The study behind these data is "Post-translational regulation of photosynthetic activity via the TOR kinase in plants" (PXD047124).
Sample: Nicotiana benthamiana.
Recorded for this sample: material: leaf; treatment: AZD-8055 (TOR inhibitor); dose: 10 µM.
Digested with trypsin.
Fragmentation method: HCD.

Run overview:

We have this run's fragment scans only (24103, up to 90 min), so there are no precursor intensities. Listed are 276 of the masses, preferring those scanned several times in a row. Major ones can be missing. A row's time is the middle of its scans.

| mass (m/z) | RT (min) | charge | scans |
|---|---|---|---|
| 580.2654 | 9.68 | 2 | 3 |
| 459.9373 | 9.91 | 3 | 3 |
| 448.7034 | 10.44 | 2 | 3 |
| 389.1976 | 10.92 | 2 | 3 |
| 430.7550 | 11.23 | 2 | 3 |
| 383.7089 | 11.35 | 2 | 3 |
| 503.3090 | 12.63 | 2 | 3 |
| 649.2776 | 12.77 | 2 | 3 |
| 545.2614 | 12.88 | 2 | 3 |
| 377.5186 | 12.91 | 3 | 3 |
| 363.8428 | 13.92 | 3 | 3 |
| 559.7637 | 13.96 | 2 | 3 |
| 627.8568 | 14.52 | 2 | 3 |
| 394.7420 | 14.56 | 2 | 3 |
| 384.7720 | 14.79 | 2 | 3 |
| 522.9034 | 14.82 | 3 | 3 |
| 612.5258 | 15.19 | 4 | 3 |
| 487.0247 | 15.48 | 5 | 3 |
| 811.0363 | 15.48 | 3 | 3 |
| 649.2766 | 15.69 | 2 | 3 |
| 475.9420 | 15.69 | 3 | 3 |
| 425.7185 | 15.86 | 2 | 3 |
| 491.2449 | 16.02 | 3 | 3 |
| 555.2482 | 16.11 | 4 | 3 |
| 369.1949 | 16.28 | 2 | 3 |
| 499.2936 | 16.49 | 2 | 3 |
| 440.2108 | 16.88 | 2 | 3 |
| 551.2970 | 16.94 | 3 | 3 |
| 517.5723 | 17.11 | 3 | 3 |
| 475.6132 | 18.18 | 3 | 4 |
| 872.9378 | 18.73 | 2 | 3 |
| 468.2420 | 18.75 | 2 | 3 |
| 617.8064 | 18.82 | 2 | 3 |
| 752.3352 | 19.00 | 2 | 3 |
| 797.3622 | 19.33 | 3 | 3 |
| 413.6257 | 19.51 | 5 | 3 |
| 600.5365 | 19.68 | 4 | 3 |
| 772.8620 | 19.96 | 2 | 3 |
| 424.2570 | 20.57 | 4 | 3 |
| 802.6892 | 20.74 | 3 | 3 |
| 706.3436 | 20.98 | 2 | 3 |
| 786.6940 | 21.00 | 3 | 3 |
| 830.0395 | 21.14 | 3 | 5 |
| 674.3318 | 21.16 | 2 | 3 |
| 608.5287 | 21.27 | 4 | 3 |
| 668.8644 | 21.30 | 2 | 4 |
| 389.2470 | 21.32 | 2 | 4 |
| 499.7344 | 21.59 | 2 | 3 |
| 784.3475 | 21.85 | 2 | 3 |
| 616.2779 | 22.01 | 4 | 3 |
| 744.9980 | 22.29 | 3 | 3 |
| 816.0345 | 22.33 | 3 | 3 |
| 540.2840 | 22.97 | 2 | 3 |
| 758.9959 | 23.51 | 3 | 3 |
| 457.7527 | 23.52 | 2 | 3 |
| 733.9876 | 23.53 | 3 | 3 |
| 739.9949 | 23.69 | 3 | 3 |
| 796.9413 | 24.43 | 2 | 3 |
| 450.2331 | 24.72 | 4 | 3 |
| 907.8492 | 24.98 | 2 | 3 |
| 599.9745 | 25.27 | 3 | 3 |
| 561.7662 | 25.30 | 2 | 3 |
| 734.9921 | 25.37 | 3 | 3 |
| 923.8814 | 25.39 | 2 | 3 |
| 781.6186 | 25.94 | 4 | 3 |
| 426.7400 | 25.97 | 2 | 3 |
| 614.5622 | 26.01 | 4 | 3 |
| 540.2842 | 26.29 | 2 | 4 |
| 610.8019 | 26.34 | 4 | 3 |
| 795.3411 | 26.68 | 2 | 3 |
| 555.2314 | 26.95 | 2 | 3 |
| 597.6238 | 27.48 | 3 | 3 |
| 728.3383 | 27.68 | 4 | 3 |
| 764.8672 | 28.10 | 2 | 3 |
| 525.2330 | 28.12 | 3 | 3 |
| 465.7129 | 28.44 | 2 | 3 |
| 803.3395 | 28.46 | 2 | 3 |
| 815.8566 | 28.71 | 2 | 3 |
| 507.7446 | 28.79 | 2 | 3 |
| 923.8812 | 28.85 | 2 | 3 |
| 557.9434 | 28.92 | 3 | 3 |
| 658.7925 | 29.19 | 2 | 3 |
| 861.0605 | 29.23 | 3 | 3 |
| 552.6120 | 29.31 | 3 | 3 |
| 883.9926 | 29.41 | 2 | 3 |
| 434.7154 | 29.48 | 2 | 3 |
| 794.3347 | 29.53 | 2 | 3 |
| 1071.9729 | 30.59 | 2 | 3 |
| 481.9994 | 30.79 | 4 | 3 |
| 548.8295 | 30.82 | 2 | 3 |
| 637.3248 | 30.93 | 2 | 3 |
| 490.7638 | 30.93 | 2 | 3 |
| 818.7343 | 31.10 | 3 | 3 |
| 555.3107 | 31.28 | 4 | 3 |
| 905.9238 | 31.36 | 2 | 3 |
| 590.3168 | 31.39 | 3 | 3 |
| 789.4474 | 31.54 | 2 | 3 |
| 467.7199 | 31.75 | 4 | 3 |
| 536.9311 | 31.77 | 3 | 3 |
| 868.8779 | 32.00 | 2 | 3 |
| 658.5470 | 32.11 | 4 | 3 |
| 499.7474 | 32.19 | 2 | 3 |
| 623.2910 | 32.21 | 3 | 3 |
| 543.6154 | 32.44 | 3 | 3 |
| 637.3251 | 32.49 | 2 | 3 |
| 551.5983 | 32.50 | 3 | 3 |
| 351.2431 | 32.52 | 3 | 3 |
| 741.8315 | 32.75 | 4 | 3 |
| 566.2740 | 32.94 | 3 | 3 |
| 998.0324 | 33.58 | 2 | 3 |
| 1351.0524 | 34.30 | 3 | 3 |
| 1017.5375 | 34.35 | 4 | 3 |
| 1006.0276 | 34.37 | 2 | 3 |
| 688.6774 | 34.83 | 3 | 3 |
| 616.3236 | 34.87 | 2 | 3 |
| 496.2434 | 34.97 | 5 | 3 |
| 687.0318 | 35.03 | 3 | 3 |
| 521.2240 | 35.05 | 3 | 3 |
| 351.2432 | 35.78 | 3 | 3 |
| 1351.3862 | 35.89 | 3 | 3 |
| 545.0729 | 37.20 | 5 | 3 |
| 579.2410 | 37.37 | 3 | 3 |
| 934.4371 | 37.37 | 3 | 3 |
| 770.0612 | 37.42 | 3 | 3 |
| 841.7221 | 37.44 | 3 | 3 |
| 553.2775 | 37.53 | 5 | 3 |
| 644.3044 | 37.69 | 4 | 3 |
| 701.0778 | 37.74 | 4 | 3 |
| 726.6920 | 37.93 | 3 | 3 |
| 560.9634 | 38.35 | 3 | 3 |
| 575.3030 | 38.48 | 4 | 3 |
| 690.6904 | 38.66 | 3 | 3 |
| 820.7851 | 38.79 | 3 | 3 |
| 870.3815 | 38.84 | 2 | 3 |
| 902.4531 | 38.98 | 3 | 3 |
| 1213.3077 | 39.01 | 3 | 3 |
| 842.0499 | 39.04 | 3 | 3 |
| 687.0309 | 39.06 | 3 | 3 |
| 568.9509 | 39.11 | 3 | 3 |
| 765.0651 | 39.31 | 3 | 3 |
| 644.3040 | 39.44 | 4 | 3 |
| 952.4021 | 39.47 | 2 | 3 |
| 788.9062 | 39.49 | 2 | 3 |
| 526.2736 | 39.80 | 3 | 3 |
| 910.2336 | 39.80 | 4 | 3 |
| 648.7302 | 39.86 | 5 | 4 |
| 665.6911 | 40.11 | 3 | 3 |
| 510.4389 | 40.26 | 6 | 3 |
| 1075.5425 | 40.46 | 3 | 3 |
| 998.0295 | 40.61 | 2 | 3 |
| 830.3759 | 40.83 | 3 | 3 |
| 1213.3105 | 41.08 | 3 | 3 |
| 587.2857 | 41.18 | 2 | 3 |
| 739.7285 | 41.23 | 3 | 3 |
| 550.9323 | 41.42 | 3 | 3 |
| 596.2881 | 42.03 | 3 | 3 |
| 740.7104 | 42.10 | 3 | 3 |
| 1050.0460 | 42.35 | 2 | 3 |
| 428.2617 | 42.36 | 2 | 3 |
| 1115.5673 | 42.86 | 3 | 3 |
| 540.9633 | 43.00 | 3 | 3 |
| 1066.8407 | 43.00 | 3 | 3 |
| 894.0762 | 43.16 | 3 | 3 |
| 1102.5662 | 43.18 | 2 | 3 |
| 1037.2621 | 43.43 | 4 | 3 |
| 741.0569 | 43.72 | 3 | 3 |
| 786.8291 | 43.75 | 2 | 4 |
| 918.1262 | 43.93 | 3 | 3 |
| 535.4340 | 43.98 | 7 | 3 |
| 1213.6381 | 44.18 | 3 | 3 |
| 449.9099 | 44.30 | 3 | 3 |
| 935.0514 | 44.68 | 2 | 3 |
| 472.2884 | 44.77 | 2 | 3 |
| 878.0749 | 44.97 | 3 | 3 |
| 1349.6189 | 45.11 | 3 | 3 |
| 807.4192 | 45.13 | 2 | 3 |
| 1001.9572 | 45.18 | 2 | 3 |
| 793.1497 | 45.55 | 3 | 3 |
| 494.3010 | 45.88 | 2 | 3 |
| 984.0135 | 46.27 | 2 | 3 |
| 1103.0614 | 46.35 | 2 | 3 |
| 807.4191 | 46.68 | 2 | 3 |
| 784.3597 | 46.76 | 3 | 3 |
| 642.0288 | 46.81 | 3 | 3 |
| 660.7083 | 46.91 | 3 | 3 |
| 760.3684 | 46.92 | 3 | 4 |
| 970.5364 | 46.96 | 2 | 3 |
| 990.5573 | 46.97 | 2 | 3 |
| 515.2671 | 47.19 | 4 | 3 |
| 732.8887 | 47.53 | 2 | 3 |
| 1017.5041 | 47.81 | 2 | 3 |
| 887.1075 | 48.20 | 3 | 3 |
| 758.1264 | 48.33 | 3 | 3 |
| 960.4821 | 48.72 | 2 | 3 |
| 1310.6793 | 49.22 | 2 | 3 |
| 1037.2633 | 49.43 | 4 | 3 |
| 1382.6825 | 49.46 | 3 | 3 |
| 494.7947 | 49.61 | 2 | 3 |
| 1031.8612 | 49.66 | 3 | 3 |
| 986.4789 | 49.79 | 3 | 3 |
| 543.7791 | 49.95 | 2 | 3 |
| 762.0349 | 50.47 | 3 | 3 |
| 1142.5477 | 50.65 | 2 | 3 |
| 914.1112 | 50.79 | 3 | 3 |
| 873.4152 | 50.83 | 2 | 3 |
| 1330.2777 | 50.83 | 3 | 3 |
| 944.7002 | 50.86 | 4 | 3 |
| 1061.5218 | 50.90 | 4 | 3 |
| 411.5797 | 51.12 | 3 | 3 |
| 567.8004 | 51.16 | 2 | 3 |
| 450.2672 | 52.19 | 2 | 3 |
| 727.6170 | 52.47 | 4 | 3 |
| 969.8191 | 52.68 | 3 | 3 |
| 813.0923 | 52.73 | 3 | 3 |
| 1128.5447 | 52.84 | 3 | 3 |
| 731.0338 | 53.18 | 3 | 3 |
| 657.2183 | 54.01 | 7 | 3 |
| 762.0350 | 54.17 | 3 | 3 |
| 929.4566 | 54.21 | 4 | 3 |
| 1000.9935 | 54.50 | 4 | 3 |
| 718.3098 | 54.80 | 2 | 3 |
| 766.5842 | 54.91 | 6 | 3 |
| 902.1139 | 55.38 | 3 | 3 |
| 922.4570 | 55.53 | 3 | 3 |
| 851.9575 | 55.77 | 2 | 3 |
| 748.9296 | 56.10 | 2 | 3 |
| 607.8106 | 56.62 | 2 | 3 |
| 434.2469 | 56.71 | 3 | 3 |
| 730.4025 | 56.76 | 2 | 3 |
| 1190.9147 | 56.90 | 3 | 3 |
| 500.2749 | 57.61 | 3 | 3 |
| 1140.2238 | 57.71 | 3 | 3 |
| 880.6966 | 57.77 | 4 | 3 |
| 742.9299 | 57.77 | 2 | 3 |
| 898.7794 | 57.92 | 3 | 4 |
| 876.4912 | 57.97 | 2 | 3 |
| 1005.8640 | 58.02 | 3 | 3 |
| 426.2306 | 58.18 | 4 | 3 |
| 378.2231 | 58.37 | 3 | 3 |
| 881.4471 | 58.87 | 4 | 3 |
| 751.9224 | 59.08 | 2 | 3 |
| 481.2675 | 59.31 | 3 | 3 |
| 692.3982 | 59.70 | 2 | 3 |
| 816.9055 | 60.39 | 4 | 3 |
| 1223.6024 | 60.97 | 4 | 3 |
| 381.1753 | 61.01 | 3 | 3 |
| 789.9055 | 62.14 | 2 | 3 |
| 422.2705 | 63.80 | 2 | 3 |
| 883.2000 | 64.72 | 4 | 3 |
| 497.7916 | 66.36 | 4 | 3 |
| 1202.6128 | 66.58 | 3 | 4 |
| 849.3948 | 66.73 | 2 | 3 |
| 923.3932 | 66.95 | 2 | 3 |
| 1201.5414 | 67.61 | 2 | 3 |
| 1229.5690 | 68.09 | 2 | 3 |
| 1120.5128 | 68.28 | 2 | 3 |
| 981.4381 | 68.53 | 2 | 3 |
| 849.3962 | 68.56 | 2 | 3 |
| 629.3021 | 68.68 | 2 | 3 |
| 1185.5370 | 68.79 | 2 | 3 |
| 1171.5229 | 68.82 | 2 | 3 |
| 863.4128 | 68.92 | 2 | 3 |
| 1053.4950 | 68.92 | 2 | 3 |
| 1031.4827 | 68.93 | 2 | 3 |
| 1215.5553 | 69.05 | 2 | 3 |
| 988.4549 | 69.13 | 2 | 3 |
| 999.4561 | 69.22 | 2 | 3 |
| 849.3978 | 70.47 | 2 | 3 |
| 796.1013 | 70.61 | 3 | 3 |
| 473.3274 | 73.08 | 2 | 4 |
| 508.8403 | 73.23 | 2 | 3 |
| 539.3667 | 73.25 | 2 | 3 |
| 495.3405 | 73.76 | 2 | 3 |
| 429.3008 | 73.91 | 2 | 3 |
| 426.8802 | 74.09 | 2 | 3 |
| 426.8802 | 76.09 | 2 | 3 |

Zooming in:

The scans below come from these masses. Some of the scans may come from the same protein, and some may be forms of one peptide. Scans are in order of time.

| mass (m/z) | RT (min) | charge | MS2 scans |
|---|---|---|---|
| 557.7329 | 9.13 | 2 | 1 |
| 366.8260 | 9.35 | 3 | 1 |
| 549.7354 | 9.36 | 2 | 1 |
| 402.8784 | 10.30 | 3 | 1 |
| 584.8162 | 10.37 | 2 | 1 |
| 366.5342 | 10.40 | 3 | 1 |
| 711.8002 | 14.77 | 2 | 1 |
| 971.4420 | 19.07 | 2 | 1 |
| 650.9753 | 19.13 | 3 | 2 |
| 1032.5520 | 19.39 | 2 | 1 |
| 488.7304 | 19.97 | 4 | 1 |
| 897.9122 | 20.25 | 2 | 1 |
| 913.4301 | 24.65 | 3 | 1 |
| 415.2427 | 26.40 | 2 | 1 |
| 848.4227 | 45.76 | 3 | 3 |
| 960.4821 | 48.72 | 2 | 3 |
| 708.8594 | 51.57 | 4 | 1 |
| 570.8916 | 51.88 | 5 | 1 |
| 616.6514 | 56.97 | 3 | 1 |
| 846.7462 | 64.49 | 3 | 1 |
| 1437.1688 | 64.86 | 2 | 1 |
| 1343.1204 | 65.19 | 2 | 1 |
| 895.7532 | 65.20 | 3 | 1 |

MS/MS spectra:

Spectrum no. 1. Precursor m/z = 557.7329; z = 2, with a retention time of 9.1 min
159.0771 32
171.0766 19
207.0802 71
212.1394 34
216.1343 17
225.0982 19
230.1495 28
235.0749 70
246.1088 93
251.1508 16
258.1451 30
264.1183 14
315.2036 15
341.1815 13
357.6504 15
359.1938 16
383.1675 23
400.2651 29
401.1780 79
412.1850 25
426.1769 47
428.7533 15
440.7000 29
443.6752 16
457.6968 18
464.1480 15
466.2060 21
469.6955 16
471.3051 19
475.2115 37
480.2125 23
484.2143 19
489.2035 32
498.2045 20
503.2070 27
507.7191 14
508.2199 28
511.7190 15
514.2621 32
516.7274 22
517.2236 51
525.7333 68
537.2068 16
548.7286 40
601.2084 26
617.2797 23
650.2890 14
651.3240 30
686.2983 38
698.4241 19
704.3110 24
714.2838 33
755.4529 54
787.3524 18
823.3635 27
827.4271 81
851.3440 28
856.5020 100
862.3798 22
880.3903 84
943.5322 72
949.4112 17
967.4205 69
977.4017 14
Peaks accounted for: 264.1183 = y3 +SGT, 401.1780 = y4 +H, 514.2621 = y5 +I, 651.3240 = y6 +H, 823.3635 = y8 +GD, 412.1850 = y8^2, 880.3903 = y9 +G, 440.7000 = y9^2, 967.4205 = y10 +S, 484.2143 = y10^2, 235.0749 = b2 +M[Oxidation]S, 464.1480 = b5 +GGD, 601.2084 = b6 +H, 714.2838 = b7 +I, 357.6504 = b7^2, 851.3440 = b8 +H, 426.1769 = b8^2, 469.6955 = b9^2 +S, 498.2045 = b10^2 +G, 159.0771 = y2-H2O, 246.1088 = y3-H2O, 383.1675 = y4-H2O, 862.3798 = y9-H2O, 949.4112 = y10-H2O, 475.2115 = y10-H2O^2, 171.0766 = b2-CH4SO, 537.2068 = b6-CH4SO, 650.2890 = b7-CH4SO, 787.3524 = b8-CH4SO, 977.4017 = b10-H2O, 489.2035 = b10-H2O^2, 207.0802 = a2, 525.7333 = p-CH4SO^2, 548.7286 = p-H2O^2, 225.0982 = internal HS, 251.1508 = internal HI
Peptide candidates:
#1 M[Oxidation]SGGDHIHSGT (99%)

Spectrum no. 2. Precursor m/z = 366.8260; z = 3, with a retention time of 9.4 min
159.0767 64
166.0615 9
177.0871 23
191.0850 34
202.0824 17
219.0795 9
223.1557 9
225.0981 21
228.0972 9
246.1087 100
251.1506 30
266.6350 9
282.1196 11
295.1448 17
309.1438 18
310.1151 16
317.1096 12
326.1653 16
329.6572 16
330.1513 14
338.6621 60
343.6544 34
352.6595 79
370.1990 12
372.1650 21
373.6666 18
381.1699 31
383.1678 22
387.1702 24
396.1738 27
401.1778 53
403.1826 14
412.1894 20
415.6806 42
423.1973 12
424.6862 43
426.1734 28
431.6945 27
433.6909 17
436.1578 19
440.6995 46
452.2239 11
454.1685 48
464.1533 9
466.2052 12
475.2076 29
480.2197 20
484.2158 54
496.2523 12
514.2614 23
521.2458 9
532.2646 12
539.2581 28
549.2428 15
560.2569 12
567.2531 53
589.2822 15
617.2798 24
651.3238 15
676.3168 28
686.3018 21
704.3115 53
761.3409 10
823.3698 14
Against scan 1, this peptide measures about 16.00 Da lighter. Recurring here: that scan's y4, y5, y6, y8, y8^2, y9^2 and y10^2. Shifted by that mass: that scan's b2 to 219.0795.
Peaks accounted for: 177.0871 = y2 +GT, 401.1778 = y4 +HS, 514.2614 = y5 +I, 651.3238 = y6 +H, 326.1653 = y6^2, 823.3698 = y8 +GD, 412.1894 = y8^2, 440.6995 = y9^2 +G, 484.2158 = y10^2 +S, 219.0795 = b2 +MS, 159.0767 = y2-H2O, 246.1087 = y3-H2O, 383.1678 = y4-H2O, 496.2523 = y5-H2O, 403.1826 = y8-H2O^2, 431.6945 = y9-H2O^2, 475.2076 = y10-H2O^2, 191.0850 = a2, 202.0824 = internal SGG, 282.1196 = internal HSG, 310.1151 = internal GDH, 317.1096 = internal SGGD, 423.1973 = internal GDHI
Peptide candidates:
#1 MSGGDHIHSGT (99%)

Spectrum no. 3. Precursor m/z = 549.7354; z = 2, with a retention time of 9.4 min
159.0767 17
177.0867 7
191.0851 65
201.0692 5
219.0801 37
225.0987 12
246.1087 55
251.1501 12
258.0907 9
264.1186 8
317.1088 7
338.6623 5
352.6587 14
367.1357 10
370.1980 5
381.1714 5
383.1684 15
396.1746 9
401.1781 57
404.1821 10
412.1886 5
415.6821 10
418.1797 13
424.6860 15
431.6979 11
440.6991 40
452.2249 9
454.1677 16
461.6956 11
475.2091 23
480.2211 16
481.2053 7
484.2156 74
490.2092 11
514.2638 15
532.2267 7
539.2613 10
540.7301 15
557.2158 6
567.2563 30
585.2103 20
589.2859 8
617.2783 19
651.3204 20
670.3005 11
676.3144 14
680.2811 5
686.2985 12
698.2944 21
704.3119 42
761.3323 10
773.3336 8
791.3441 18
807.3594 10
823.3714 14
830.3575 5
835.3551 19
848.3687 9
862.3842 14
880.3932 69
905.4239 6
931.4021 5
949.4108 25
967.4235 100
The same neutral mass as scan 2, in a different charge state and at about the same time. Shared peaks include scan 2's y2, y4, y5, y6, y8, y8^2, y9^2 and y10^2.
Peaks accounted for: 177.0867 = y2 +GT, 264.1186 = y3 +S, 401.1781 = y4 +H, 514.2638 = y5 +I, 651.3204 = y6 +H, 823.3714 = y8 +GD, 412.1886 = y8^2, 880.3932 = y9 +G, 440.6991 = y9^2, 967.4235 = y10 +S, 484.2156 = y10^2, 219.0801 = b2 +MS, 585.2103 = b6, 698.2944 = b7 +I, 835.3551 = b8 +H, 418.1797 = b8^2, 461.6956 = b9^2 +S, 490.2092 = b10^2 +G, 159.0767 = y2-H2O, 246.1087 = y3-H2O, 383.1684 = y4-H2O, 862.3842 = y9-H2O, 431.6979 = y9-H2O^2, 949.4108 = y10-H2O, 475.2091 = y10-H2O^2, 201.0692 = b2-H2O, 258.0907 = b3-H2O, 680.2811 = b7-H2O, 481.2053 = b10-H2O^2, 191.0851 = a2, 557.2158 = a6, 670.3005 = a7, 807.3594 = a8, 540.7301 = p-H2O^2, 225.0987 = internal HS, 251.1501 = internal HI, 317.1088 = internal SGGD, 367.1357 = internal GGDH
Peptide candidates:
#1 MSGGDHIHSGT (99%)

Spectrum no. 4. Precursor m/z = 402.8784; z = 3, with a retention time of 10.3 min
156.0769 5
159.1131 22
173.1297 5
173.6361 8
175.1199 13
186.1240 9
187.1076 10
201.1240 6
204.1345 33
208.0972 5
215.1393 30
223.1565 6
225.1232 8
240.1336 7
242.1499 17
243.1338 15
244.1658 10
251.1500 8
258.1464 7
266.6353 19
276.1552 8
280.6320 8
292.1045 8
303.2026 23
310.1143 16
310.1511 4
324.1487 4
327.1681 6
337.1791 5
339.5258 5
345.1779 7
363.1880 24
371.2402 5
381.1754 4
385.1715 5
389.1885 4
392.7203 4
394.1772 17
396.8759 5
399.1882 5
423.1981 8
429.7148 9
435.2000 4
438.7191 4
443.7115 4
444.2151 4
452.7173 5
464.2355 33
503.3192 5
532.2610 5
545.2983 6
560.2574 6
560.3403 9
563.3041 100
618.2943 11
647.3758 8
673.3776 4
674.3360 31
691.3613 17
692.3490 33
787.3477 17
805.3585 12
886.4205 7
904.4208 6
Peaks accounted for: 204.1345 = y2 +GK, 303.2026 = y3 +V, 503.3192 = y5 +TV, 560.3403 = y6 +G, 647.3758 = y7 +S, 392.7203 = y8^2 +H, 310.1143 = b3 +GDH, 423.1981 = b4 +I, 560.2574 = b5 +H, 280.6320 = b5^2, 324.1487 = b6^2 +S, 805.3585 = b8 +GT, 904.4208 = b9 +V, 452.7173 = b9^2, 186.1240 = y2-H2O, 187.1076 = y2-NH3, 292.1045 = b3-H2O, 787.3477 = b8-H2O, 394.1772 = b8-H2O^2, 886.4205 = b9-H2O, 443.7115 = b9-H2O^2, 532.2610 = a5, 396.8759 = p-H2O^3, 240.1336 = internal GTV-H2O, 258.1464 = internal GTV, 345.1779 = internal SGTV, 444.2151 = b9-H2O^2 13C
Peptide candidates:
#1 GDHIHSGTVVGK (99%)

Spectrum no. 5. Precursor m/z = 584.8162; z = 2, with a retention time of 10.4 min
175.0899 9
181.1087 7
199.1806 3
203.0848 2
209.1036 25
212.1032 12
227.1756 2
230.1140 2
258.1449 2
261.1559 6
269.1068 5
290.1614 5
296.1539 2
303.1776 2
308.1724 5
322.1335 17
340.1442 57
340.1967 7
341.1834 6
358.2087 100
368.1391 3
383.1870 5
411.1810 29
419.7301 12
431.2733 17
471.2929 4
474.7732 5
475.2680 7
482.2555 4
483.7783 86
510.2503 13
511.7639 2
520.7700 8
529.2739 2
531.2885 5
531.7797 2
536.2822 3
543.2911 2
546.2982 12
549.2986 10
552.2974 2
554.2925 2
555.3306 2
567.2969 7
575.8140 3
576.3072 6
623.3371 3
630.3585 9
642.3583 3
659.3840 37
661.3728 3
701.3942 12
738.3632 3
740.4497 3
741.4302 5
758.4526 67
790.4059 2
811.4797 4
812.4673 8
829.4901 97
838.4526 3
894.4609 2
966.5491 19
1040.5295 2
Peaks accounted for: 431.2733 = y3 +RQK, 546.2982 = y4 +D, 659.3840 = y5 +I, 758.4526 = y6 +V, 829.4901 = y7 +A, 966.5491 = y8 +H, 483.7783 = y8^2, 549.2986 = y9^2 +M, 203.0848 = b2 +AM, 340.1442 = b3 +H, 411.1810 = b4 +A, 510.2503 = b5 +V, 623.3371 = b6 +I, 738.3632 = b7 +D, 894.4609 = b8 +R, 511.7639 = b9^2 +Q, 258.1449 = y2-NH3, 529.2739 = y4-NH3, 642.3583 = y5-NH3, 741.4302 = y6-NH3, 811.4797 = y7-H2O, 812.4673 = y7-NH3, 474.7732 = y8-H2O^2, 475.2680 = y8-NH3^2, 322.1335 = b3-H2O, 175.0899 = a2, 383.1870 = a4, 482.2555 = a5, 575.8140 = p-H2O^2, 576.3072 = p-NH3^2, 181.1087 = internal HA-CO, 209.1036 = internal HA, 269.1068 = internal MH, 308.1724 = internal HAV
Peptide candidates:
#1 AMHAVIDRQK (99%)

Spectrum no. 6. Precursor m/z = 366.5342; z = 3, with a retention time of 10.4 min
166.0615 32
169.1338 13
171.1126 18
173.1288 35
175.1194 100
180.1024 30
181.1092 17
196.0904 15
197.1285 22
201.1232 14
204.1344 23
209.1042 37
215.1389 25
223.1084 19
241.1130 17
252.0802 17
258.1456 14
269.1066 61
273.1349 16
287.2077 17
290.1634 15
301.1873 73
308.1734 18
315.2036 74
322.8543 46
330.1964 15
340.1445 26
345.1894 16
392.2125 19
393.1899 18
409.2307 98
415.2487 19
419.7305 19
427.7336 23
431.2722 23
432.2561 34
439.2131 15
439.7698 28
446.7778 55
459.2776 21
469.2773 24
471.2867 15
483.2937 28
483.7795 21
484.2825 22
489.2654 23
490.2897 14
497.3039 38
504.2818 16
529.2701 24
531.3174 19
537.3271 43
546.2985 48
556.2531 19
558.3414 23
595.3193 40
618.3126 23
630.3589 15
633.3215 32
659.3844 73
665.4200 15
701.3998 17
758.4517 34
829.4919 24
Compared with scan 5, the neutral mass is about 71.04 Da lighter. Recurring here: that scan's y3, y4, y5, y6, y7 and y8^2. Shifted by that mass: that scan's b3 to 269.1066 (b2 here), b4 to 340.1445 (b3 here), b5 to 439.2131 (b4 here).
Peaks accounted for: 431.2722 = y3 +RQK, 546.2985 = y4 +D, 659.3844 = y5 +I, 330.1964 = y5^2, 758.4517 = y6 +V, 829.4919 = y7 +A, 415.2487 = y7^2, 483.7795 = y8^2 +H, 322.8543 = y8^3, 269.1066 = b2 +MH, 340.1445 = b3 +A, 439.2131 = b4 +V, 258.1456 = y2-NH3, 529.2701 = y4-NH3, 241.1130 = a2, 308.1734 = internal HAV, 484.2825 = y8^2 13C
Peptide candidates:
#1 MHAVIDRQK (99%)

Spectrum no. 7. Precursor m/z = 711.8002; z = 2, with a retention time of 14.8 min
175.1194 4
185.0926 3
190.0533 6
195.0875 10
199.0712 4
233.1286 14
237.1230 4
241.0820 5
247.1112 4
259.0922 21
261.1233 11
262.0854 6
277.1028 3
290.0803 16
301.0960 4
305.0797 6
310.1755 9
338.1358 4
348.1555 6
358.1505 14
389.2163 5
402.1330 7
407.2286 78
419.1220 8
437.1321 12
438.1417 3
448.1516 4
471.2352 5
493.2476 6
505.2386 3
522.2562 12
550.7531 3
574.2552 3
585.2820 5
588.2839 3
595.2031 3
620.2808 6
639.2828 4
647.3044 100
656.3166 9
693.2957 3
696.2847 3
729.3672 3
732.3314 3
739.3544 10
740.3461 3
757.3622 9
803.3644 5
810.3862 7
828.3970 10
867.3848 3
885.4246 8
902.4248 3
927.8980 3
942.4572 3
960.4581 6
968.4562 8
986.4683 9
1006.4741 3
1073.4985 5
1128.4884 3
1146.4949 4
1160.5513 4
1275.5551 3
Peaks accounted for: 277.1028 = y2 +EE, 437.1321 = y3 +C[Carbamidomethyl], 595.2031 = y5 +GT, 195.0875 = b2 +GH, 358.1505 = b3 +Y, 471.2352 = b4 +L, 585.2820 = b5 +N, 656.3166 = b6 +A, 757.3622 = b7 +T, 828.3970 = b8 +A, 885.4246 = b9 +G, 986.4683 = b10 +T, 1146.4949 = b11 +C[Carbamidomethyl], 1275.5551 = b12 +E, 259.0922 = y2-H2O, 419.1220 = y3-H2O, 639.2828 = b6-NH3, 739.3544 = b7-H2O, 740.3461 = b7-NH3, 810.3862 = b8-H2O, 968.4562 = b10-H2O, 1128.4884 = b11-H2O, 729.3672 = a7, 448.1516 = internal GTC[Carbamidomethyl]E
Peptide candidates:
#1 GHYLNATAGTC[Carbamidomethyl]EE (99%)

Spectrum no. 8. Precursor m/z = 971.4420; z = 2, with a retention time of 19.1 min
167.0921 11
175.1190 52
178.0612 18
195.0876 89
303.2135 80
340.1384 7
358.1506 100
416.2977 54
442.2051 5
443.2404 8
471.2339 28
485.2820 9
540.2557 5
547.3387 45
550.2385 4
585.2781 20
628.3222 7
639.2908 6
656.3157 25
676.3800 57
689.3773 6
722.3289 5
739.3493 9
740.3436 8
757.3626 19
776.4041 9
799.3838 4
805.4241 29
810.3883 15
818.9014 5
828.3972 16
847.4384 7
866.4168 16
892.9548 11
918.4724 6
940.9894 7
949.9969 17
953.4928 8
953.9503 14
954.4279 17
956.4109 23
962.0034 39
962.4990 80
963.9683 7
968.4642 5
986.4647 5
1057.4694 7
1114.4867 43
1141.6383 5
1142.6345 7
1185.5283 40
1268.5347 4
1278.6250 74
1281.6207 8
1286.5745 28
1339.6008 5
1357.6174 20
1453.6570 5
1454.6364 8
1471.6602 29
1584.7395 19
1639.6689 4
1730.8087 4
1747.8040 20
Relative to scan 7, this peptide measures about 519.28 Da heavier. Recurring here: that scan's b2, b3, b4, b5, b6, b7, b8 and b10. Moved by the same mass: that scan's y3 to 956.4109 (y7 here), y5 to 1114.4867 (y9 here).
Peaks accounted for: 175.1190 = y1 +R, 303.2135 = y2 +K, 416.2977 = y3 +I, 547.3387 = y4 +M, 676.3800 = y5 +E, 805.4241 = y6 +E, 956.4109 = y7 +C[Trioxidation], 1057.4694 = y8 +T, 1114.4867 = y9 +G, 1185.5283 = y10 +A, 1286.5745 = y11 +T, 1357.6174 = y12 +A, 1471.6602 = y13 +N, 1584.7395 = y14 +L, 1747.8040 = y15 +Y, 195.0876 = b2 +GH, 358.1506 = b3 +Y, 471.2339 = b4 +L, 585.2781 = b5 +N, 656.3157 = b6 +A, 757.3626 = b7 +T, 828.3972 = b8 +A, 986.4647 = b10 +GT, 1639.6689 = b15, 1339.6008 = y12-H2O, 1453.6570 = y13-H2O, 1454.6364 = y13-NH3, 340.1384 = b3-H2O, 639.2908 = b6-NH3, 739.3493 = b7-H2O, 740.3436 = b7-NH3, 810.3883 = b8-H2O, 968.4642 = b10-H2O, 167.0921 = a2, 443.2404 = a4, 628.3222 = a6
Peptide candidates:
#1 GHYLNATAGTC[Trioxidation]EEMIKR (90%)

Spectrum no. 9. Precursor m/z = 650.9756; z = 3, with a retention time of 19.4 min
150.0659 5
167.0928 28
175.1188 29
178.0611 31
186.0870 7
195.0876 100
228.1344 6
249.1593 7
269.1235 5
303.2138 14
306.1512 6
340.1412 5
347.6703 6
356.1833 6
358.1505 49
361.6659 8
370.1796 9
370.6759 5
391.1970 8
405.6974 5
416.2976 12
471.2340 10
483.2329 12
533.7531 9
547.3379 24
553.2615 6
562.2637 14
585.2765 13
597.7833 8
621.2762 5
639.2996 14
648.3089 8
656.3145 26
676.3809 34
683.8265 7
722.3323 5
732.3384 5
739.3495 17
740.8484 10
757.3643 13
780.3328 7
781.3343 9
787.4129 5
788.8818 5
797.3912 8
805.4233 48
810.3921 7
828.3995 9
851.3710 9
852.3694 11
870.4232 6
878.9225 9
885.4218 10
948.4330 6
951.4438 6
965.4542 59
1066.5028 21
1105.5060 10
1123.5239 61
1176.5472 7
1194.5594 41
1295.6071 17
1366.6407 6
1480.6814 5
Relative to scan 8, this peptide measures about 9.04 Da heavier. Recurring here: scan 8's b7, b8, y1, y2, y3, y4, y5 and y6. Shifted by that mass: scan 8's y7 to 965.4542, y8 to 1066.5028, y9 to 1123.5239, y10 to 1194.5594, y11 to 1295.6071.
Peaks accounted for: 175.1188 = y1 +R, 303.2138 = y2 +K, 416.2976 = y3 +I, 547.3379 = y4 +M, 676.3809 = y5 +E, 805.4233 = y6 +E, 965.4542 = y7 +C[Carbamidomethyl], 483.2329 = y7^2, 1066.5028 = y8 +T, 533.7531 = y8^2, 1123.5239 = y9 +G, 562.2637 = y9^2, 1194.5594 = y10 +A, 597.7833 = y10^2, 1295.6071 = y11 +T, 648.3089 = y11^2, 1366.6407 = y12 +A, 683.8265 = y12^2, 1480.6814 = y13 +N, 740.8484 = y13^2, 797.3912 = y14^2 +L, 878.9225 = y15^2 +Y, 195.0876 = b2 +GH, 358.1505 = b3 +Y, 471.2340 = b4 +L, 585.2765 = b5 +N, 656.3145 = b6 +A, 757.3643 = b7 +T, 828.3995 = b8 +A, 885.4218 = b9 +G, 787.4129 = y6-H2O, 948.4330 = y7-NH3, 1105.5060 = y9-H2O, 553.2615 = y9-H2O^2, 1176.5472 = y10-H2O, 732.3384 = y13-NH3^2, 788.8818 = y14-NH3^2, 340.1412 = b3-H2O, 739.3495 = b7-H2O, 370.1796 = b7-H2O^2, 370.6759 = b7-NH3^2, 810.3921 = b8-H2O, 405.6974 = b8-H2O^2, 167.0928 = a2, 186.0870 = internal NA, 228.1344 = internal LN, 391.1970 = internal YLN
Peptide candidates:
#1 GHYLNATAGTC[Carbamidomethyl]EEMIKR (99%)

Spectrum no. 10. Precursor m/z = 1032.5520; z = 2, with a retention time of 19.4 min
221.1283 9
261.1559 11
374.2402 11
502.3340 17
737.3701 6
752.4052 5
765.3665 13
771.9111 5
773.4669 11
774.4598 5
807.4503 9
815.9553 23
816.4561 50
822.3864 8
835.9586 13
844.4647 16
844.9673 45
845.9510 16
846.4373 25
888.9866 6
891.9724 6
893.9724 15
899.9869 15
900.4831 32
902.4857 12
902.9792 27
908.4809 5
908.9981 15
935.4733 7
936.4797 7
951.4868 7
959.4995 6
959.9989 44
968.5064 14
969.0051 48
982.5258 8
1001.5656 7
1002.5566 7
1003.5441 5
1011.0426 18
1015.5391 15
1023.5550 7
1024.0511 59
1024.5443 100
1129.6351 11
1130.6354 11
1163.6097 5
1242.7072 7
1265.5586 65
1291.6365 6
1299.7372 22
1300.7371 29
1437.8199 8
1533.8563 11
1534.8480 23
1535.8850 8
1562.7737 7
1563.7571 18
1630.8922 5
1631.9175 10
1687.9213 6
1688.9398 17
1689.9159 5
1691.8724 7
Peaks accounted for: 261.1559 = y2 +NK, 374.2402 = y3 +L, 502.3340 = y4 +K, 773.4669 = y6 +RD, 1001.5656 = y8 +VE, 1129.6351 = y9 +Q, 1242.7072 = y10 +I, 1299.7372 = y11 +G, 1533.8563 = y13 +PH, 1630.8922 = y14 +P, 815.9553 = y14^2, 1687.9213 = y15 +G, 844.4647 = y15^2, 908.4809 = y16^2 +Q, 765.3665 = b7, 822.3864 = b8 +G, 935.4733 = b9 +I, 1291.6365 = b12 +QVE, 1562.7737 = b14 +RD, 902.4857 = b16^2 +KL, 959.4995 = b17^2 +N, 807.4503 = y14-NH3^2, 835.9586 = y15-NH3^2, 899.9869 = y16-NH3^2, 893.9724 = b16-NH3^2, 221.1283 = a2, 737.3701 = a7, 1023.5550 = p-H2O^2, 1024.0511 = p-NH3^2, 900.4831 = y16-NH3^2 13C, 936.4797 = b9 13C, 1024.5443 = p-NH3^2 13C, 1130.6354 = y9 13C, 1300.7371 = y11 13C
Peptide candidates:
#1 TFQGPPHGIQVERDKLNK (99%)

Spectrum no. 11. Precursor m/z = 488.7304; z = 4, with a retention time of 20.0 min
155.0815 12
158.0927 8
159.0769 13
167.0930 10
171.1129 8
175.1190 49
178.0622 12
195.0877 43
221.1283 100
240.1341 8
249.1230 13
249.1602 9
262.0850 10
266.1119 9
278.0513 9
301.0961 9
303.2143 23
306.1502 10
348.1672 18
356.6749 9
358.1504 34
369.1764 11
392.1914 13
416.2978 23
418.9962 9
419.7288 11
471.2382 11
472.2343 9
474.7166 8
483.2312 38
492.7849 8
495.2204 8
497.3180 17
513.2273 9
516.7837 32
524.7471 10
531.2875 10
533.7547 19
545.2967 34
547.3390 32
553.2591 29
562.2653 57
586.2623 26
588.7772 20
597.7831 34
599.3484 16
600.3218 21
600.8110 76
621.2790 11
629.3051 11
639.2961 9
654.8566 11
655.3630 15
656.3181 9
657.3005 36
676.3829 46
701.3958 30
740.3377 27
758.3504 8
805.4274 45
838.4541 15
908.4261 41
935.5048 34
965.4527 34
Compared with scan 9, the neutral mass is about 0.99 Da heavier. The peaks in common include that scan's y4, y5, y6, y7, y7^2, y8^2, y9^2 and y10^2. Shifted by that mass: scan 9's b5 to 586.2623, b6 to 657.3005, b7 to 758.3504.
Peaks accounted for: 175.1190 = y1 +R, 303.2143 = y2 +K, 416.2978 = y3 +I, 547.3390 = y4 +M, 676.3829 = y5 +E, 805.4274 = y6 +E, 965.4527 = y7 +C[Carbamidomethyl], 483.2312 = y7^2, 533.7547 = y8^2 +T, 562.2653 = y9^2 +G, 597.7831 = y10^2 +A, 195.0877 = b2 +GH, 358.1504 = b3 +Y, 471.2382 = b4 +L, 586.2623 = b5 +N[Deamidated], 657.3005 = b6 +A, 758.3504 = b7 +T, 158.0927 = y1-NH3, 474.7166 = y7-NH3^2, 524.7471 = y8-H2O^2, 553.2591 = y9-H2O^2, 588.7772 = y10-H2O^2, 740.3377 = b7-H2O, 167.0930 = a2, 629.3051 = a6, 159.0769 = internal GT, 262.0850 = internal TC[Carbamidomethyl]
Peptide candidates:
#1 GHYLN[Deamidated]ATAGTC[Carbamidomethyl]EEMIKR (99%)

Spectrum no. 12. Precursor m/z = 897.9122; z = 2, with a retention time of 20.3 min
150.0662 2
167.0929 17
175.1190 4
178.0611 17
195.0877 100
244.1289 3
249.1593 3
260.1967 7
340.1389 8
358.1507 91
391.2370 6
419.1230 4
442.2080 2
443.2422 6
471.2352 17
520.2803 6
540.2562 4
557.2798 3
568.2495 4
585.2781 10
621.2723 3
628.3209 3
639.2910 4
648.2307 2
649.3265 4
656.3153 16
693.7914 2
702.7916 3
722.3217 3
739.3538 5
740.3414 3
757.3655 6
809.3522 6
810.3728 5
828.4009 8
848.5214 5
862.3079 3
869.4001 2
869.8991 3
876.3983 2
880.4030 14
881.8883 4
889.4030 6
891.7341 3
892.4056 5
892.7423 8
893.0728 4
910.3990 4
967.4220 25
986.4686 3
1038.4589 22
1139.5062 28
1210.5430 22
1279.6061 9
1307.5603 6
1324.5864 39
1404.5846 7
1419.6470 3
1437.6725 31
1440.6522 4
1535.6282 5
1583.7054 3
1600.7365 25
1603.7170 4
Compared with scan 9, the neutral mass is about 156.10 Da lighter. Shared peaks include that scan's b2, b3, b4, b5, b6, b7 and b8. Moved by the same mass: scan 9's y3 to 260.1967 (y2 here), y4 to 391.2370 (y3 here), y5 to 520.2803 (y4 here), y6 to 649.3265 (y5 here), y7 to 809.3522 (y6 here).
Peaks accounted for: 260.1967 = y2 +IK, 391.2370 = y3 +M, 520.2803 = y4 +E, 649.3265 = y5 +E, 809.3522 = y6 +C[Carbamidomethyl], 910.3990 = y7 +T, 967.4220 = y8 +G, 1038.4589 = y9 +A, 1139.5062 = y10 +T, 1210.5430 = y11 +A, 1324.5864 = y12 +N, 1437.6725 = y13 +L, 1600.7365 = y14 +Y, 869.4001 = y15^2 +H, 195.0877 = b2 +GH, 358.1507 = b3 +Y, 471.2352 = b4 +L, 585.2781 = b5 +N, 656.3153 = b6 +A, 757.3655 = b7 +T, 828.4009 = b8 +A, 986.4686 = b10 +GT, 1404.5846 = b13 +C[Carbamidomethyl]EE, 702.7916 = b13^2, 1535.6282 = b14 +M, 1307.5603 = y12-NH3, 1583.7054 = y14-NH3, 340.1389 = b3-H2O, 568.2495 = b5-NH3, 639.2910 = b6-NH3, 739.3538 = b7-H2O, 740.3414 = b7-NH3, 693.7914 = b13-H2O^2, 167.0929 = a2, 443.2422 = a4, 557.2798 = a5, 628.3209 = a6, 889.4030 = p-NH3^2, 244.1289 = internal ATA, 419.1230 = internal C[Carbamidomethyl]EE, 869.8991 = y15^2 13C
Peptide candidates:
#1 GHYLNATAGTC[Carbamidomethyl]EEMIK (99%)

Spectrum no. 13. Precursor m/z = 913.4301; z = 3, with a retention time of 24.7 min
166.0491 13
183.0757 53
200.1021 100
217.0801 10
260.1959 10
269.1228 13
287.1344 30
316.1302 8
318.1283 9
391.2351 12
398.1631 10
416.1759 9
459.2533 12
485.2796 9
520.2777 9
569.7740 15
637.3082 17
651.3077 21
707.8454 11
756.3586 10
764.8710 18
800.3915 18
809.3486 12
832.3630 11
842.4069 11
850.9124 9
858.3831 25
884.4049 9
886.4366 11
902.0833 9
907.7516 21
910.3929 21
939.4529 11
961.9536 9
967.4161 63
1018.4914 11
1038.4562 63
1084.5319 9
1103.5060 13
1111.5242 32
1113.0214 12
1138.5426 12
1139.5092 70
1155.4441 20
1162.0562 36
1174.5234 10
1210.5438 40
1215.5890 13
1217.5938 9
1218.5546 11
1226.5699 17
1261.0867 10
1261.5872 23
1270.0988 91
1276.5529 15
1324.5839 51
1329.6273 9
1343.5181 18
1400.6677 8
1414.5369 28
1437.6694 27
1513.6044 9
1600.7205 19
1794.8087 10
Peaks accounted for: nothing assigned
Peptide candidates: not identified

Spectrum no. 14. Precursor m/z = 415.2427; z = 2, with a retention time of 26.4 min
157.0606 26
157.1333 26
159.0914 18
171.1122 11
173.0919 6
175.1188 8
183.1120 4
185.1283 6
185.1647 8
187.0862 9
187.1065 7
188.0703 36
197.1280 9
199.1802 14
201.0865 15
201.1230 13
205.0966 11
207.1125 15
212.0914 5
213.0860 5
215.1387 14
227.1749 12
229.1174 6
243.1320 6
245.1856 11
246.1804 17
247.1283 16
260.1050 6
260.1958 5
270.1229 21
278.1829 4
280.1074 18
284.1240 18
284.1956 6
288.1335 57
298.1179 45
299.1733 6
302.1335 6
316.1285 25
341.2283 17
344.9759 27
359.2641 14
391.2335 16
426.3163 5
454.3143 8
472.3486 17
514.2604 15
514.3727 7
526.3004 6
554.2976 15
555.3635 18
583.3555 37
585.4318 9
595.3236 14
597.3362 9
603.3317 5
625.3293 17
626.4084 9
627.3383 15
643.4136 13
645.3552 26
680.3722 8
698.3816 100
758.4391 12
Peaks accounted for: 247.1283 = y2 +DL, 645.3552 = y5 +RLE, 758.4391 = y6 +L, 185.1283 = b2 +AL, 341.2283 = b3 +R, 454.3143 = b4 +L, 583.3555 = b5 +E, 698.3816 = b6 +D, 229.1174 = y2-H2O, 627.3383 = y5-H2O, 680.3722 = b6-H2O, 157.1333 = a2, 426.3163 = a4, 555.3635 = a5, 514.2604 = internal RLED
Peptide candidates:
#1 ALRLEDL (99%)

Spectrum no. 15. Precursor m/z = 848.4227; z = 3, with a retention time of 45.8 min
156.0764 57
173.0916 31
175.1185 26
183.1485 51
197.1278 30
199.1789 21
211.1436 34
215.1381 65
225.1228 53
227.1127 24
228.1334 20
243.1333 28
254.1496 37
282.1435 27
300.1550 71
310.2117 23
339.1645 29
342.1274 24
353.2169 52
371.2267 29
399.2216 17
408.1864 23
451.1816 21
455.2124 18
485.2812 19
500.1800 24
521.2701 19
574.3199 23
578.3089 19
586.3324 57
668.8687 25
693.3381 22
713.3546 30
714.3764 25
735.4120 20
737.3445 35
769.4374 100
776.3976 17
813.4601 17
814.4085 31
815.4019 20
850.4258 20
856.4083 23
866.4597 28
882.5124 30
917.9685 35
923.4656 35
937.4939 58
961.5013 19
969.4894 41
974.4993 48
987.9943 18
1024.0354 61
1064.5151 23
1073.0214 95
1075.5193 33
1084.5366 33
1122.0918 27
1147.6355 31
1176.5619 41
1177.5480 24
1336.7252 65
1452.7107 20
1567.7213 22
Peaks accounted for: 156.0764 = y1 +H, 227.1127 = y2 +A, 713.3546 = y7, 814.4085 = y8 +T, 1075.5193 = y11 +GGF, 1176.5619 = y12 +T, 1452.7107 = y14 +YL, 1567.7213 = y15 +D, 1073.0214 = y20^2, 243.1333 = b2 +EL, 300.1550 = b3 +G, 399.2216 = b4 +V, 1064.5151 = y20-NH3^2, 225.1228 = b2-H2O, 282.1435 = b3-H2O, 215.1381 = a2, 371.2267 = a4, 254.1496 = internal GVP, 310.2117 = internal VPI, 578.3089 = internal PIVMH, 693.3381 = internal PIVMHD
Peptide candidates:
#1 ELGVPIVMHDYLTGGFTANTSLAH (90%)

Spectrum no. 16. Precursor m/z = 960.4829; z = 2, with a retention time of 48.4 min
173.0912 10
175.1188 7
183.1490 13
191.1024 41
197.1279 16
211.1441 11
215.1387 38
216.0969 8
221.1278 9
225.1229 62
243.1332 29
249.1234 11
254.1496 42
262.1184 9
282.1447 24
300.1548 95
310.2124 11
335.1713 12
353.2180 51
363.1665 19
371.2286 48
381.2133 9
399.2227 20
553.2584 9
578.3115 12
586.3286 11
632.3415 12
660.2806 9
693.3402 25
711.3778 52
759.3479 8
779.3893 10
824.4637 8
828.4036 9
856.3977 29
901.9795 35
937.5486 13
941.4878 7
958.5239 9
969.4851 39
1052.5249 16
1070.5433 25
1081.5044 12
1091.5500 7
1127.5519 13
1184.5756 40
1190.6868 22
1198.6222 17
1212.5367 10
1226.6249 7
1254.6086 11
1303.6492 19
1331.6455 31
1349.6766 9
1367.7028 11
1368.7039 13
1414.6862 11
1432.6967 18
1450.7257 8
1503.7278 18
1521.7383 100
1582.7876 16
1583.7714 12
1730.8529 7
Compared with scan 15, the neutral mass is about 623.30 Da lighter. Shared peaks include that scan's b2, b3 and b4. Shifted by that mass: that scan's y12 to 553.2584 (y6 here).
Peaks accounted for: 191.1024 = y2 +TA, 553.2584 = y6, 1081.5044 = y10, 1212.5367 = y11 +M, 1521.7383 = y14 +PIV, 243.1332 = b2 +EL, 300.1548 = b3 +G, 399.2227 = b4 +V, 1091.5500 = b10, 1254.6086 = b11 +Y, 1367.7028 = b12 +L, 1582.7876 = b15 +TGG, 173.0912 = y2-H2O, 1503.7278 = y14-H2O, 225.1229 = b2-H2O, 282.1447 = b3-H2O, 381.2133 = b4-H2O, 958.5239 = b9-H2O, 1349.6766 = b12-H2O, 1450.7257 = b13-H2O, 215.1387 = a2, 371.2286 = a4, 1226.6249 = a11, 183.1490 = internal PI-CO, 197.1279 = internal VP, 211.1441 = internal PI, 216.0969 = internal TGG, 221.1278 = internal FT-CO, 249.1234 = internal FT, 254.1496 = internal GVP, 262.1184 = internal GGF, 310.2124 = internal VPI, 363.1665 = internal TGGF, 578.3115 = internal PIVMH, 693.3402 = internal PIVMHD, 1368.7039 = b12 13C
Peptide candidates:
#1 ELGVPIVMHDYLTGGFTA (99%)

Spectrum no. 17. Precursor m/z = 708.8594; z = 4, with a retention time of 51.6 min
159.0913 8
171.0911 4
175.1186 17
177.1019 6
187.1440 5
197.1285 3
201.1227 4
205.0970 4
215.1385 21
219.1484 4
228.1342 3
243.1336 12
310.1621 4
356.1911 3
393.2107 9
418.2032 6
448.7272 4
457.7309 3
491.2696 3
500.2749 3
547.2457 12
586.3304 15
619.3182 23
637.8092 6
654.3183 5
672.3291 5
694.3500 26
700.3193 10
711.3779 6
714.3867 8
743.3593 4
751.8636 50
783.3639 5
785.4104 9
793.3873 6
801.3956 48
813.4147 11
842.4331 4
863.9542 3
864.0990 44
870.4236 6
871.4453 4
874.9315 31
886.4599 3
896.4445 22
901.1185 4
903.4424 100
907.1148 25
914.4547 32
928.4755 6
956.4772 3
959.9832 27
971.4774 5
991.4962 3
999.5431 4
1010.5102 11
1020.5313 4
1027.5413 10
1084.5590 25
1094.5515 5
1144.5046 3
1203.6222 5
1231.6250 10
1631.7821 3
Peaks accounted for: 175.1186 = y1 +R, 418.2032 = y3 +QD, 547.2457 = y4 +E, 793.3873 = y6 +FV, 637.8092 = y10^2, 694.3500 = y11^2 +L, 751.8636 = y12^2 +D, 801.3956 = y13^2 +V, 874.9315 = y14^2 +F, 903.4424 = y15^2 +G, 959.9832 = y16^2 +L, 1010.5102 = y17^2 +T, 864.0990 = y22^3, 907.1148 = y23^3 +E, 243.1336 = b2 +LE, 700.3193 = b6, 813.4147 = b7 +I, 914.4547 = b8 +T, 457.7309 = b8^2, 1027.5413 = b9 +L, 1084.5590 = b10 +G, 1231.6250 = b11 +F, 1144.5046 = y9-NH3, 896.4445 = b8-H2O, 448.7272 = b8-H2O^2, 215.1385 = a2, 672.3291 = a6, 785.4104 = a7, 886.4599 = a8, 999.5431 = a9, 177.1019 = internal GF-CO, 205.0970 = internal GF
Peptide candidates:
#1 LEGERDITLGFVDLLRD[Dehydrated]DFVEQDR (45%)
#2 LEGERDITLGFVDLLRDD[Dehydrated]FVEQDR (45%)
The peaks do not settle the modification site.

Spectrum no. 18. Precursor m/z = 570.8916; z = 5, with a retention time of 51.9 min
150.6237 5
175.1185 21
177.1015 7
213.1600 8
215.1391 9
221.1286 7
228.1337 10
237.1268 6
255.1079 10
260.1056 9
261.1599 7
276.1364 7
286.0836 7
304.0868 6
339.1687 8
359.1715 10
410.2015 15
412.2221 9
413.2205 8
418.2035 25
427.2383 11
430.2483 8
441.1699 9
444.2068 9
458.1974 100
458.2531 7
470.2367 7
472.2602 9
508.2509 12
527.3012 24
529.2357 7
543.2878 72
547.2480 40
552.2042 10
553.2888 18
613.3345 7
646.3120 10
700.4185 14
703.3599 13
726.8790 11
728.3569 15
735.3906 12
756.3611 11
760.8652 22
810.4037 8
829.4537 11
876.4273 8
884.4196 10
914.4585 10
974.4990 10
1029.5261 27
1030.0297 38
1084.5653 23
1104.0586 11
Peaks accounted for: 175.1185 = y1 +R, 418.2035 = y3 +QD, 547.2480 = y4 +E, 646.3120 = y5 +V, 703.3599 = y11^2, 760.8652 = y12^2 +D, 810.4037 = y13^2 +V, 914.4585 = b8, 1084.5653 = b10 +LG, 1029.5261 = b18^2, 529.2357 = y4-H2O, 215.1391 = a2, 458.1974 = internal GERD, 1030.0297 = b18^2 13C
Peptide candidates:
#1 LEGERDITLGFVDLLRDDFVEQDR (90%)

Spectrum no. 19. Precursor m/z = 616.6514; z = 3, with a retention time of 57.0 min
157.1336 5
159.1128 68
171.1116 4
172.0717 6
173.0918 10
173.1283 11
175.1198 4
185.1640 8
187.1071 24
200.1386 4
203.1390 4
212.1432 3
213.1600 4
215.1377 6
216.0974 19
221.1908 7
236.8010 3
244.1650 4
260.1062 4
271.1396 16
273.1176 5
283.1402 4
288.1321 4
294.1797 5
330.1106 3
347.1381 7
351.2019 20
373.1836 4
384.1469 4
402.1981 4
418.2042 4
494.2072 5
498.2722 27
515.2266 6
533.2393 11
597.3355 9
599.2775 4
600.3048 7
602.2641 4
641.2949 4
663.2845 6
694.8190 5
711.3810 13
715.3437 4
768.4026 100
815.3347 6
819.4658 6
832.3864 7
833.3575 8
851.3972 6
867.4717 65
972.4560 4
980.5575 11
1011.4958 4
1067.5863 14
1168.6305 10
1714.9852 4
Peaks accounted for: 294.1797 = y2 +FK, 351.2019 = y3 +G, 498.2722 = y4 +F, 597.3355 = y5 +V, 711.3810 = y6 +N, 768.4026 = y7 +G, 867.4717 = y8 +V, 980.5575 = y9 +I, 1067.5863 = y10 +S, 1168.6305 = y11 +T, 187.1071 = b2 +SV, 402.1981 = b4 +TN, 533.2393 = b5 +M, 515.2266 = b5-H2O, 663.2845 = b6-NH3, 159.1128 = a2, 172.0717 = internal GN, 185.1640 = internal IV-CO, 213.1600 = internal IV, 216.0974 = internal TN, 271.1396 = internal VGN, 347.1381 = internal TNM, 418.2042 = internal GNVF, 494.2072 = internal TNMF
Peptide candidates:
#1 SVTNMFTSIVGNVFGFK (99%)

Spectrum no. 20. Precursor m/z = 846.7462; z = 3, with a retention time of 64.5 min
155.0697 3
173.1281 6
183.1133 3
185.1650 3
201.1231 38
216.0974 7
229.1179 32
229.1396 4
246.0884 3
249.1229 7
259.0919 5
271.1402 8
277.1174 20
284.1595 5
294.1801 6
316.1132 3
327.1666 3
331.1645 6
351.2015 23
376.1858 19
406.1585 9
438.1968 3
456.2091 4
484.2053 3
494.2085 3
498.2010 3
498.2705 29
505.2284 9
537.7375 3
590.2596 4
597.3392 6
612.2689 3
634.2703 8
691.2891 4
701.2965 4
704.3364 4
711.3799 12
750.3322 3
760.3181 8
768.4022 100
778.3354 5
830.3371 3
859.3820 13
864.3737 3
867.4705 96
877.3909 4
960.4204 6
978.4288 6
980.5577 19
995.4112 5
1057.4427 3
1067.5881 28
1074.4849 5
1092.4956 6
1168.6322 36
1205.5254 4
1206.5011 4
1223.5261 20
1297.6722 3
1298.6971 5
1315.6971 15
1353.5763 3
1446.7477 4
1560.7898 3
Relative to scan 19, the neutral mass is about 690.28 Da heavier. Shared peaks include that scan's y4, y5, y6, y7, y8, y9, y10 and y11. Moved by the same mass: scan 19's b2 to 877.3909 (b8 here), b5 to 1223.5261 (b11 here).
Peaks accounted for: 294.1801 = y2 +FK, 351.2015 = y3 +G, 498.2705 = y4 +F, 597.3392 = y5 +V, 711.3799 = y6 +N, 768.4022 = y7 +G, 867.4705 = y8 +V, 980.5577 = y9 +I, 1067.5881 = y10 +S, 1168.6322 = y11 +T, 1315.6971 = y12 +F, 1446.7477 = y13 +M, 1560.7898 = y14 +N, 229.1179 = b2 +DL, 376.1858 = b3 +F, 505.2284 = b4 +E, 634.2703 = b5 +E, 691.2891 = b6 +G, 877.3909 = b8 +SV, 1223.5261 = b11 +TNM, 760.3181 = b7-H2O, 859.3820 = b8-H2O, 960.4204 = b9-H2O, 1206.5011 = b11-NH3, 1353.5763 = b12-NH3, 201.1231 = a2, 216.0974 = internal TN, 246.0884 = internal NM, 249.1229 = internal FT, 259.0919 = internal EE, 271.1402 = internal VGN, 277.1174 = internal FE, 316.1132 = internal EEG, 406.1585 = internal FEE, 494.2085 = internal TNMF
Peptide candidates:
#1 DLFEEGSVTNMFTSIVGNVFGFK (99%)

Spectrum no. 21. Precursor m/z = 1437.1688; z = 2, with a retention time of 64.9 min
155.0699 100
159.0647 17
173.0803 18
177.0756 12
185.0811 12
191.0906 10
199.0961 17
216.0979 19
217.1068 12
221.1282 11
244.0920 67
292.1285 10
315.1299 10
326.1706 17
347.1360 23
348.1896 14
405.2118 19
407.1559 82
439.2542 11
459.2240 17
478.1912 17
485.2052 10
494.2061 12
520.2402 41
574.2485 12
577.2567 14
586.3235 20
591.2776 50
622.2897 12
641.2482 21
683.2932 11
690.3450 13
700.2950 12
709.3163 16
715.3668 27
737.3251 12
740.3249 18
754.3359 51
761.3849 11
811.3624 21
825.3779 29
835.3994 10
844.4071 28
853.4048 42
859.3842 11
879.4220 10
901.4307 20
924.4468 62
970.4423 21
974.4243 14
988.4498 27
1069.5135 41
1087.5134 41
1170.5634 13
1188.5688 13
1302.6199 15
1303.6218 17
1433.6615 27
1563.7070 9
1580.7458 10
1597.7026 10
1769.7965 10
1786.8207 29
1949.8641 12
Peaks accounted for: 485.2052 = y4, 700.2950 = y6 +TN, 1786.8207 = y16, 1949.8641 = y17 +Y, 244.0920 = b2 +DQ, 407.1559 = b3 +Y, 520.2402 = b4 +I, 591.2776 = b5 +A, 754.3359 = b6 +Y, 853.4048 = b7 +V, 924.4468 = b8 +A, 1087.5134 = b9 +Y, 1769.7965 = y16-NH3, 574.2485 = b5-NH3, 835.3994 = b7-H2O, 216.0979 = a2, 292.1285 = internal QY, 326.1706 = internal PLD, 347.1360 = internal TNM, 348.1896 = internal YIA, 405.2118 = internal QYI, 439.2542 = internal PLDL, 494.2061 = internal TNMF, 586.3235 = internal PLDLF, 715.3668 = internal PLDLFE
Peptide candidates:
#1 DQYIAYVAYPLDLFEEGSVTNMFTS (90%)

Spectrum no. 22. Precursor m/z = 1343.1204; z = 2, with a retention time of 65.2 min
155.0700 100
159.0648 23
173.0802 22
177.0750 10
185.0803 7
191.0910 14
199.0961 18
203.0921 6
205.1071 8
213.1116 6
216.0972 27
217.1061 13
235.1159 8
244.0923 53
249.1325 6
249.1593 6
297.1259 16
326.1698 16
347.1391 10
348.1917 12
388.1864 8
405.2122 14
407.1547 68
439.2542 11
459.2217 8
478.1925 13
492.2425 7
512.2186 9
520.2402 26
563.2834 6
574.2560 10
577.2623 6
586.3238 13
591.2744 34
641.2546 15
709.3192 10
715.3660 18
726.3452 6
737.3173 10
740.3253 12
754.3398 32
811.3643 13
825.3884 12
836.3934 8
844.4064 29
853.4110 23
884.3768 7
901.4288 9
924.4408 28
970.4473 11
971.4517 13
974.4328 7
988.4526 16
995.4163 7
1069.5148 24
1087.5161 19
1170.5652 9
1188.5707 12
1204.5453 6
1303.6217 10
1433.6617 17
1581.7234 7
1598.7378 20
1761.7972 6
Relative to scan 21, the neutral mass is about 188.10 Da lighter. Recurring here: scan 21's b2, b3, b4, b5, b6, b7, b8 and b9. Shifted by that mass: scan 21's y16 to 1598.7378 (y14 here), y17 to 1761.7972 (y15 here).
Peaks accounted for: 297.1259 = y2 +MF, 512.2186 = y4 +TN, 884.3768 = y8, 1598.7378 = y14, 1761.7972 = y15 +Y, 244.0923 = b2 +DQ, 407.1547 = b3 +Y, 520.2402 = b4 +I, 591.2744 = b5 +A, 754.3398 = b6 +Y, 853.4110 = b7 +V, 924.4408 = b8 +A, 1087.5161 = b9 +Y, 995.4163 = y9-H2O, 1581.7234 = y14-NH3, 574.2560 = b5-NH3, 737.3173 = b6-NH3, 216.0972 = a2, 492.2425 = a4, 563.2834 = a5, 726.3452 = a6, 326.1698 = internal PLD, 347.1391 = internal TNM, 348.1917 = internal YIA, 405.2122 = internal QYI, 439.2542 = internal PLDL, 586.3238 = internal PLDLF, 715.3660 = internal PLDLFE
Peptide candidates:
#1 DQYIAYVAYPLDLFEEGSVTNMF (99%)

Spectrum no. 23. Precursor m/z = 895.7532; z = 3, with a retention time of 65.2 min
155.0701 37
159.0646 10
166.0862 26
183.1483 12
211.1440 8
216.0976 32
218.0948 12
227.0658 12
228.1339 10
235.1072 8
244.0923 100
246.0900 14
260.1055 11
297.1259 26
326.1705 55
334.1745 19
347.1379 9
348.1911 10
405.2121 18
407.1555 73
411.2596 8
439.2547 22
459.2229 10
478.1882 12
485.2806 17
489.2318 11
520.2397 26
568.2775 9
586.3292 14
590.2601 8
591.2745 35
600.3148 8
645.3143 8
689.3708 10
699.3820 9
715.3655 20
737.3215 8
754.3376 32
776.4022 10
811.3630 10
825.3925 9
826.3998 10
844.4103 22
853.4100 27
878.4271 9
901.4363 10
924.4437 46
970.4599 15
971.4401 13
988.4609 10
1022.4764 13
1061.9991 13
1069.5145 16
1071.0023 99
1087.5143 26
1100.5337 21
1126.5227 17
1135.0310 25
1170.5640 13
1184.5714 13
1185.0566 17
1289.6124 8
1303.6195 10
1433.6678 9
Same neutral mass as scan 22, at another charge and at about the same time. Recurring here: that scan's b3, b4, b5, b6, b7, b8, b9 and y2.
Peaks accounted for: 166.0862 = y1 +F, 297.1259 = y2 +M, 244.0923 = b2 +DQ, 407.1555 = b3 +Y, 520.2397 = b4 +I, 591.2745 = b5 +A, 754.3376 = b6 +Y, 853.4100 = b7 +V, 924.4437 = b8 +A, 1087.5143 = b9 +Y, 1184.5714 = b10 +P, 227.0658 = b2-NH3, 216.0976 = a2, 326.1705 = internal PLD, 334.1745 = internal AYV, 347.1379 = internal TNM, 348.1911 = internal YIA, 405.2121 = internal QYI, 439.2547 = internal PLDL, 489.2318 = internal YPLD, 715.3655 = internal PLDLFE
Peptide candidates:
#1 DQYIAYVAYPLDLFEEGSVTNMF (99%)

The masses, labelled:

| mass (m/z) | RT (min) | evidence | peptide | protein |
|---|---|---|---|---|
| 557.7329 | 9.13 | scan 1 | M[Oxidation]SGGDHIHSGT | rbcL |
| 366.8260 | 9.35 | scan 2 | MSGGDHIHSGT | rbcL |
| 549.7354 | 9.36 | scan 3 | MSGGDHIHSGT | rbcL |
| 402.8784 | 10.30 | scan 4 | GDHIHSGTVVGK | rbcL |
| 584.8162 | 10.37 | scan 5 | AMHAVIDRQK | rbcL |
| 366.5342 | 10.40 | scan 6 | MHAVIDRQK | rbcL |
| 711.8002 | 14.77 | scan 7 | GHYLNATAGTC[Carbamidomethyl]EE | rbcL |
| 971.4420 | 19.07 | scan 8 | GHYLNATAGTC[Trioxidation]EEMIKR | rbcL |
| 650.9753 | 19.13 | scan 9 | GHYLNATAGTC[Carbamidomethyl]EEMIKR | rbcL |
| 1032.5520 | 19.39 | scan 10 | TFQGPPHGIQVERDKLNK | rbcL |
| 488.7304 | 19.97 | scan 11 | GHYLN[Deamidated]ATAGTC[Carbamidomethyl]EEMIKR | rbcL |
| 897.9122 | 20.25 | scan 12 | GHYLNATAGTC[Carbamidomethyl]EEMIK | rbcL |
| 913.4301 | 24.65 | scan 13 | unassigned | - |
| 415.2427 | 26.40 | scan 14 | ALRLEDL | rbcL |
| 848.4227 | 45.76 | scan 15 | ELGVPIVMHDYLTGGFTANTSLAH | rbcL |
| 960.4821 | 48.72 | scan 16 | ELGVPIVMHDYLTGGFTA | rbcL |
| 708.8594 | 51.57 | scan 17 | LEGERDITLGFVDLLRD[Dehydrated]DFVEQDR (site uncertain) | rbcL |
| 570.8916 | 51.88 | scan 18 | LEGERDITLGFVDLLRDDFVEQDR | rbcL |
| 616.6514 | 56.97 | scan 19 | SVTNMFTSIVGNVFGFK | rbcL |
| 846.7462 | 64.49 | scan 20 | DLFEEGSVTNMFTSIVGNVFGFK | rbcL |
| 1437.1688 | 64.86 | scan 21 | DQYIAYVAYPLDLFEEGSVTNMFTS | rbcL |
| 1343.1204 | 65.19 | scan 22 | DQYIAYVAYPLDLFEEGSVTNMF | rbcL |
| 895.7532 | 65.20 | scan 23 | DQYIAYVAYPLDLFEEGSVTNMF | rbcL |

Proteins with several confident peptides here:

- Scans 1, 2, 3, 4, 5, 6, 7, 8, 9, 10, 11, 12, 14, 15, 16, 17, 18, 19, 20, 21, 22 and 23: 16 peptides of Ribulose bisphosphate carboxylase large chain (rbcL, Q3C1J4, Nicotiana sylvestris). These scans cover residues 95-128, 132-138, 147-164, 237-253, 259-282, 296-305 and 320-358 of its 477 residues.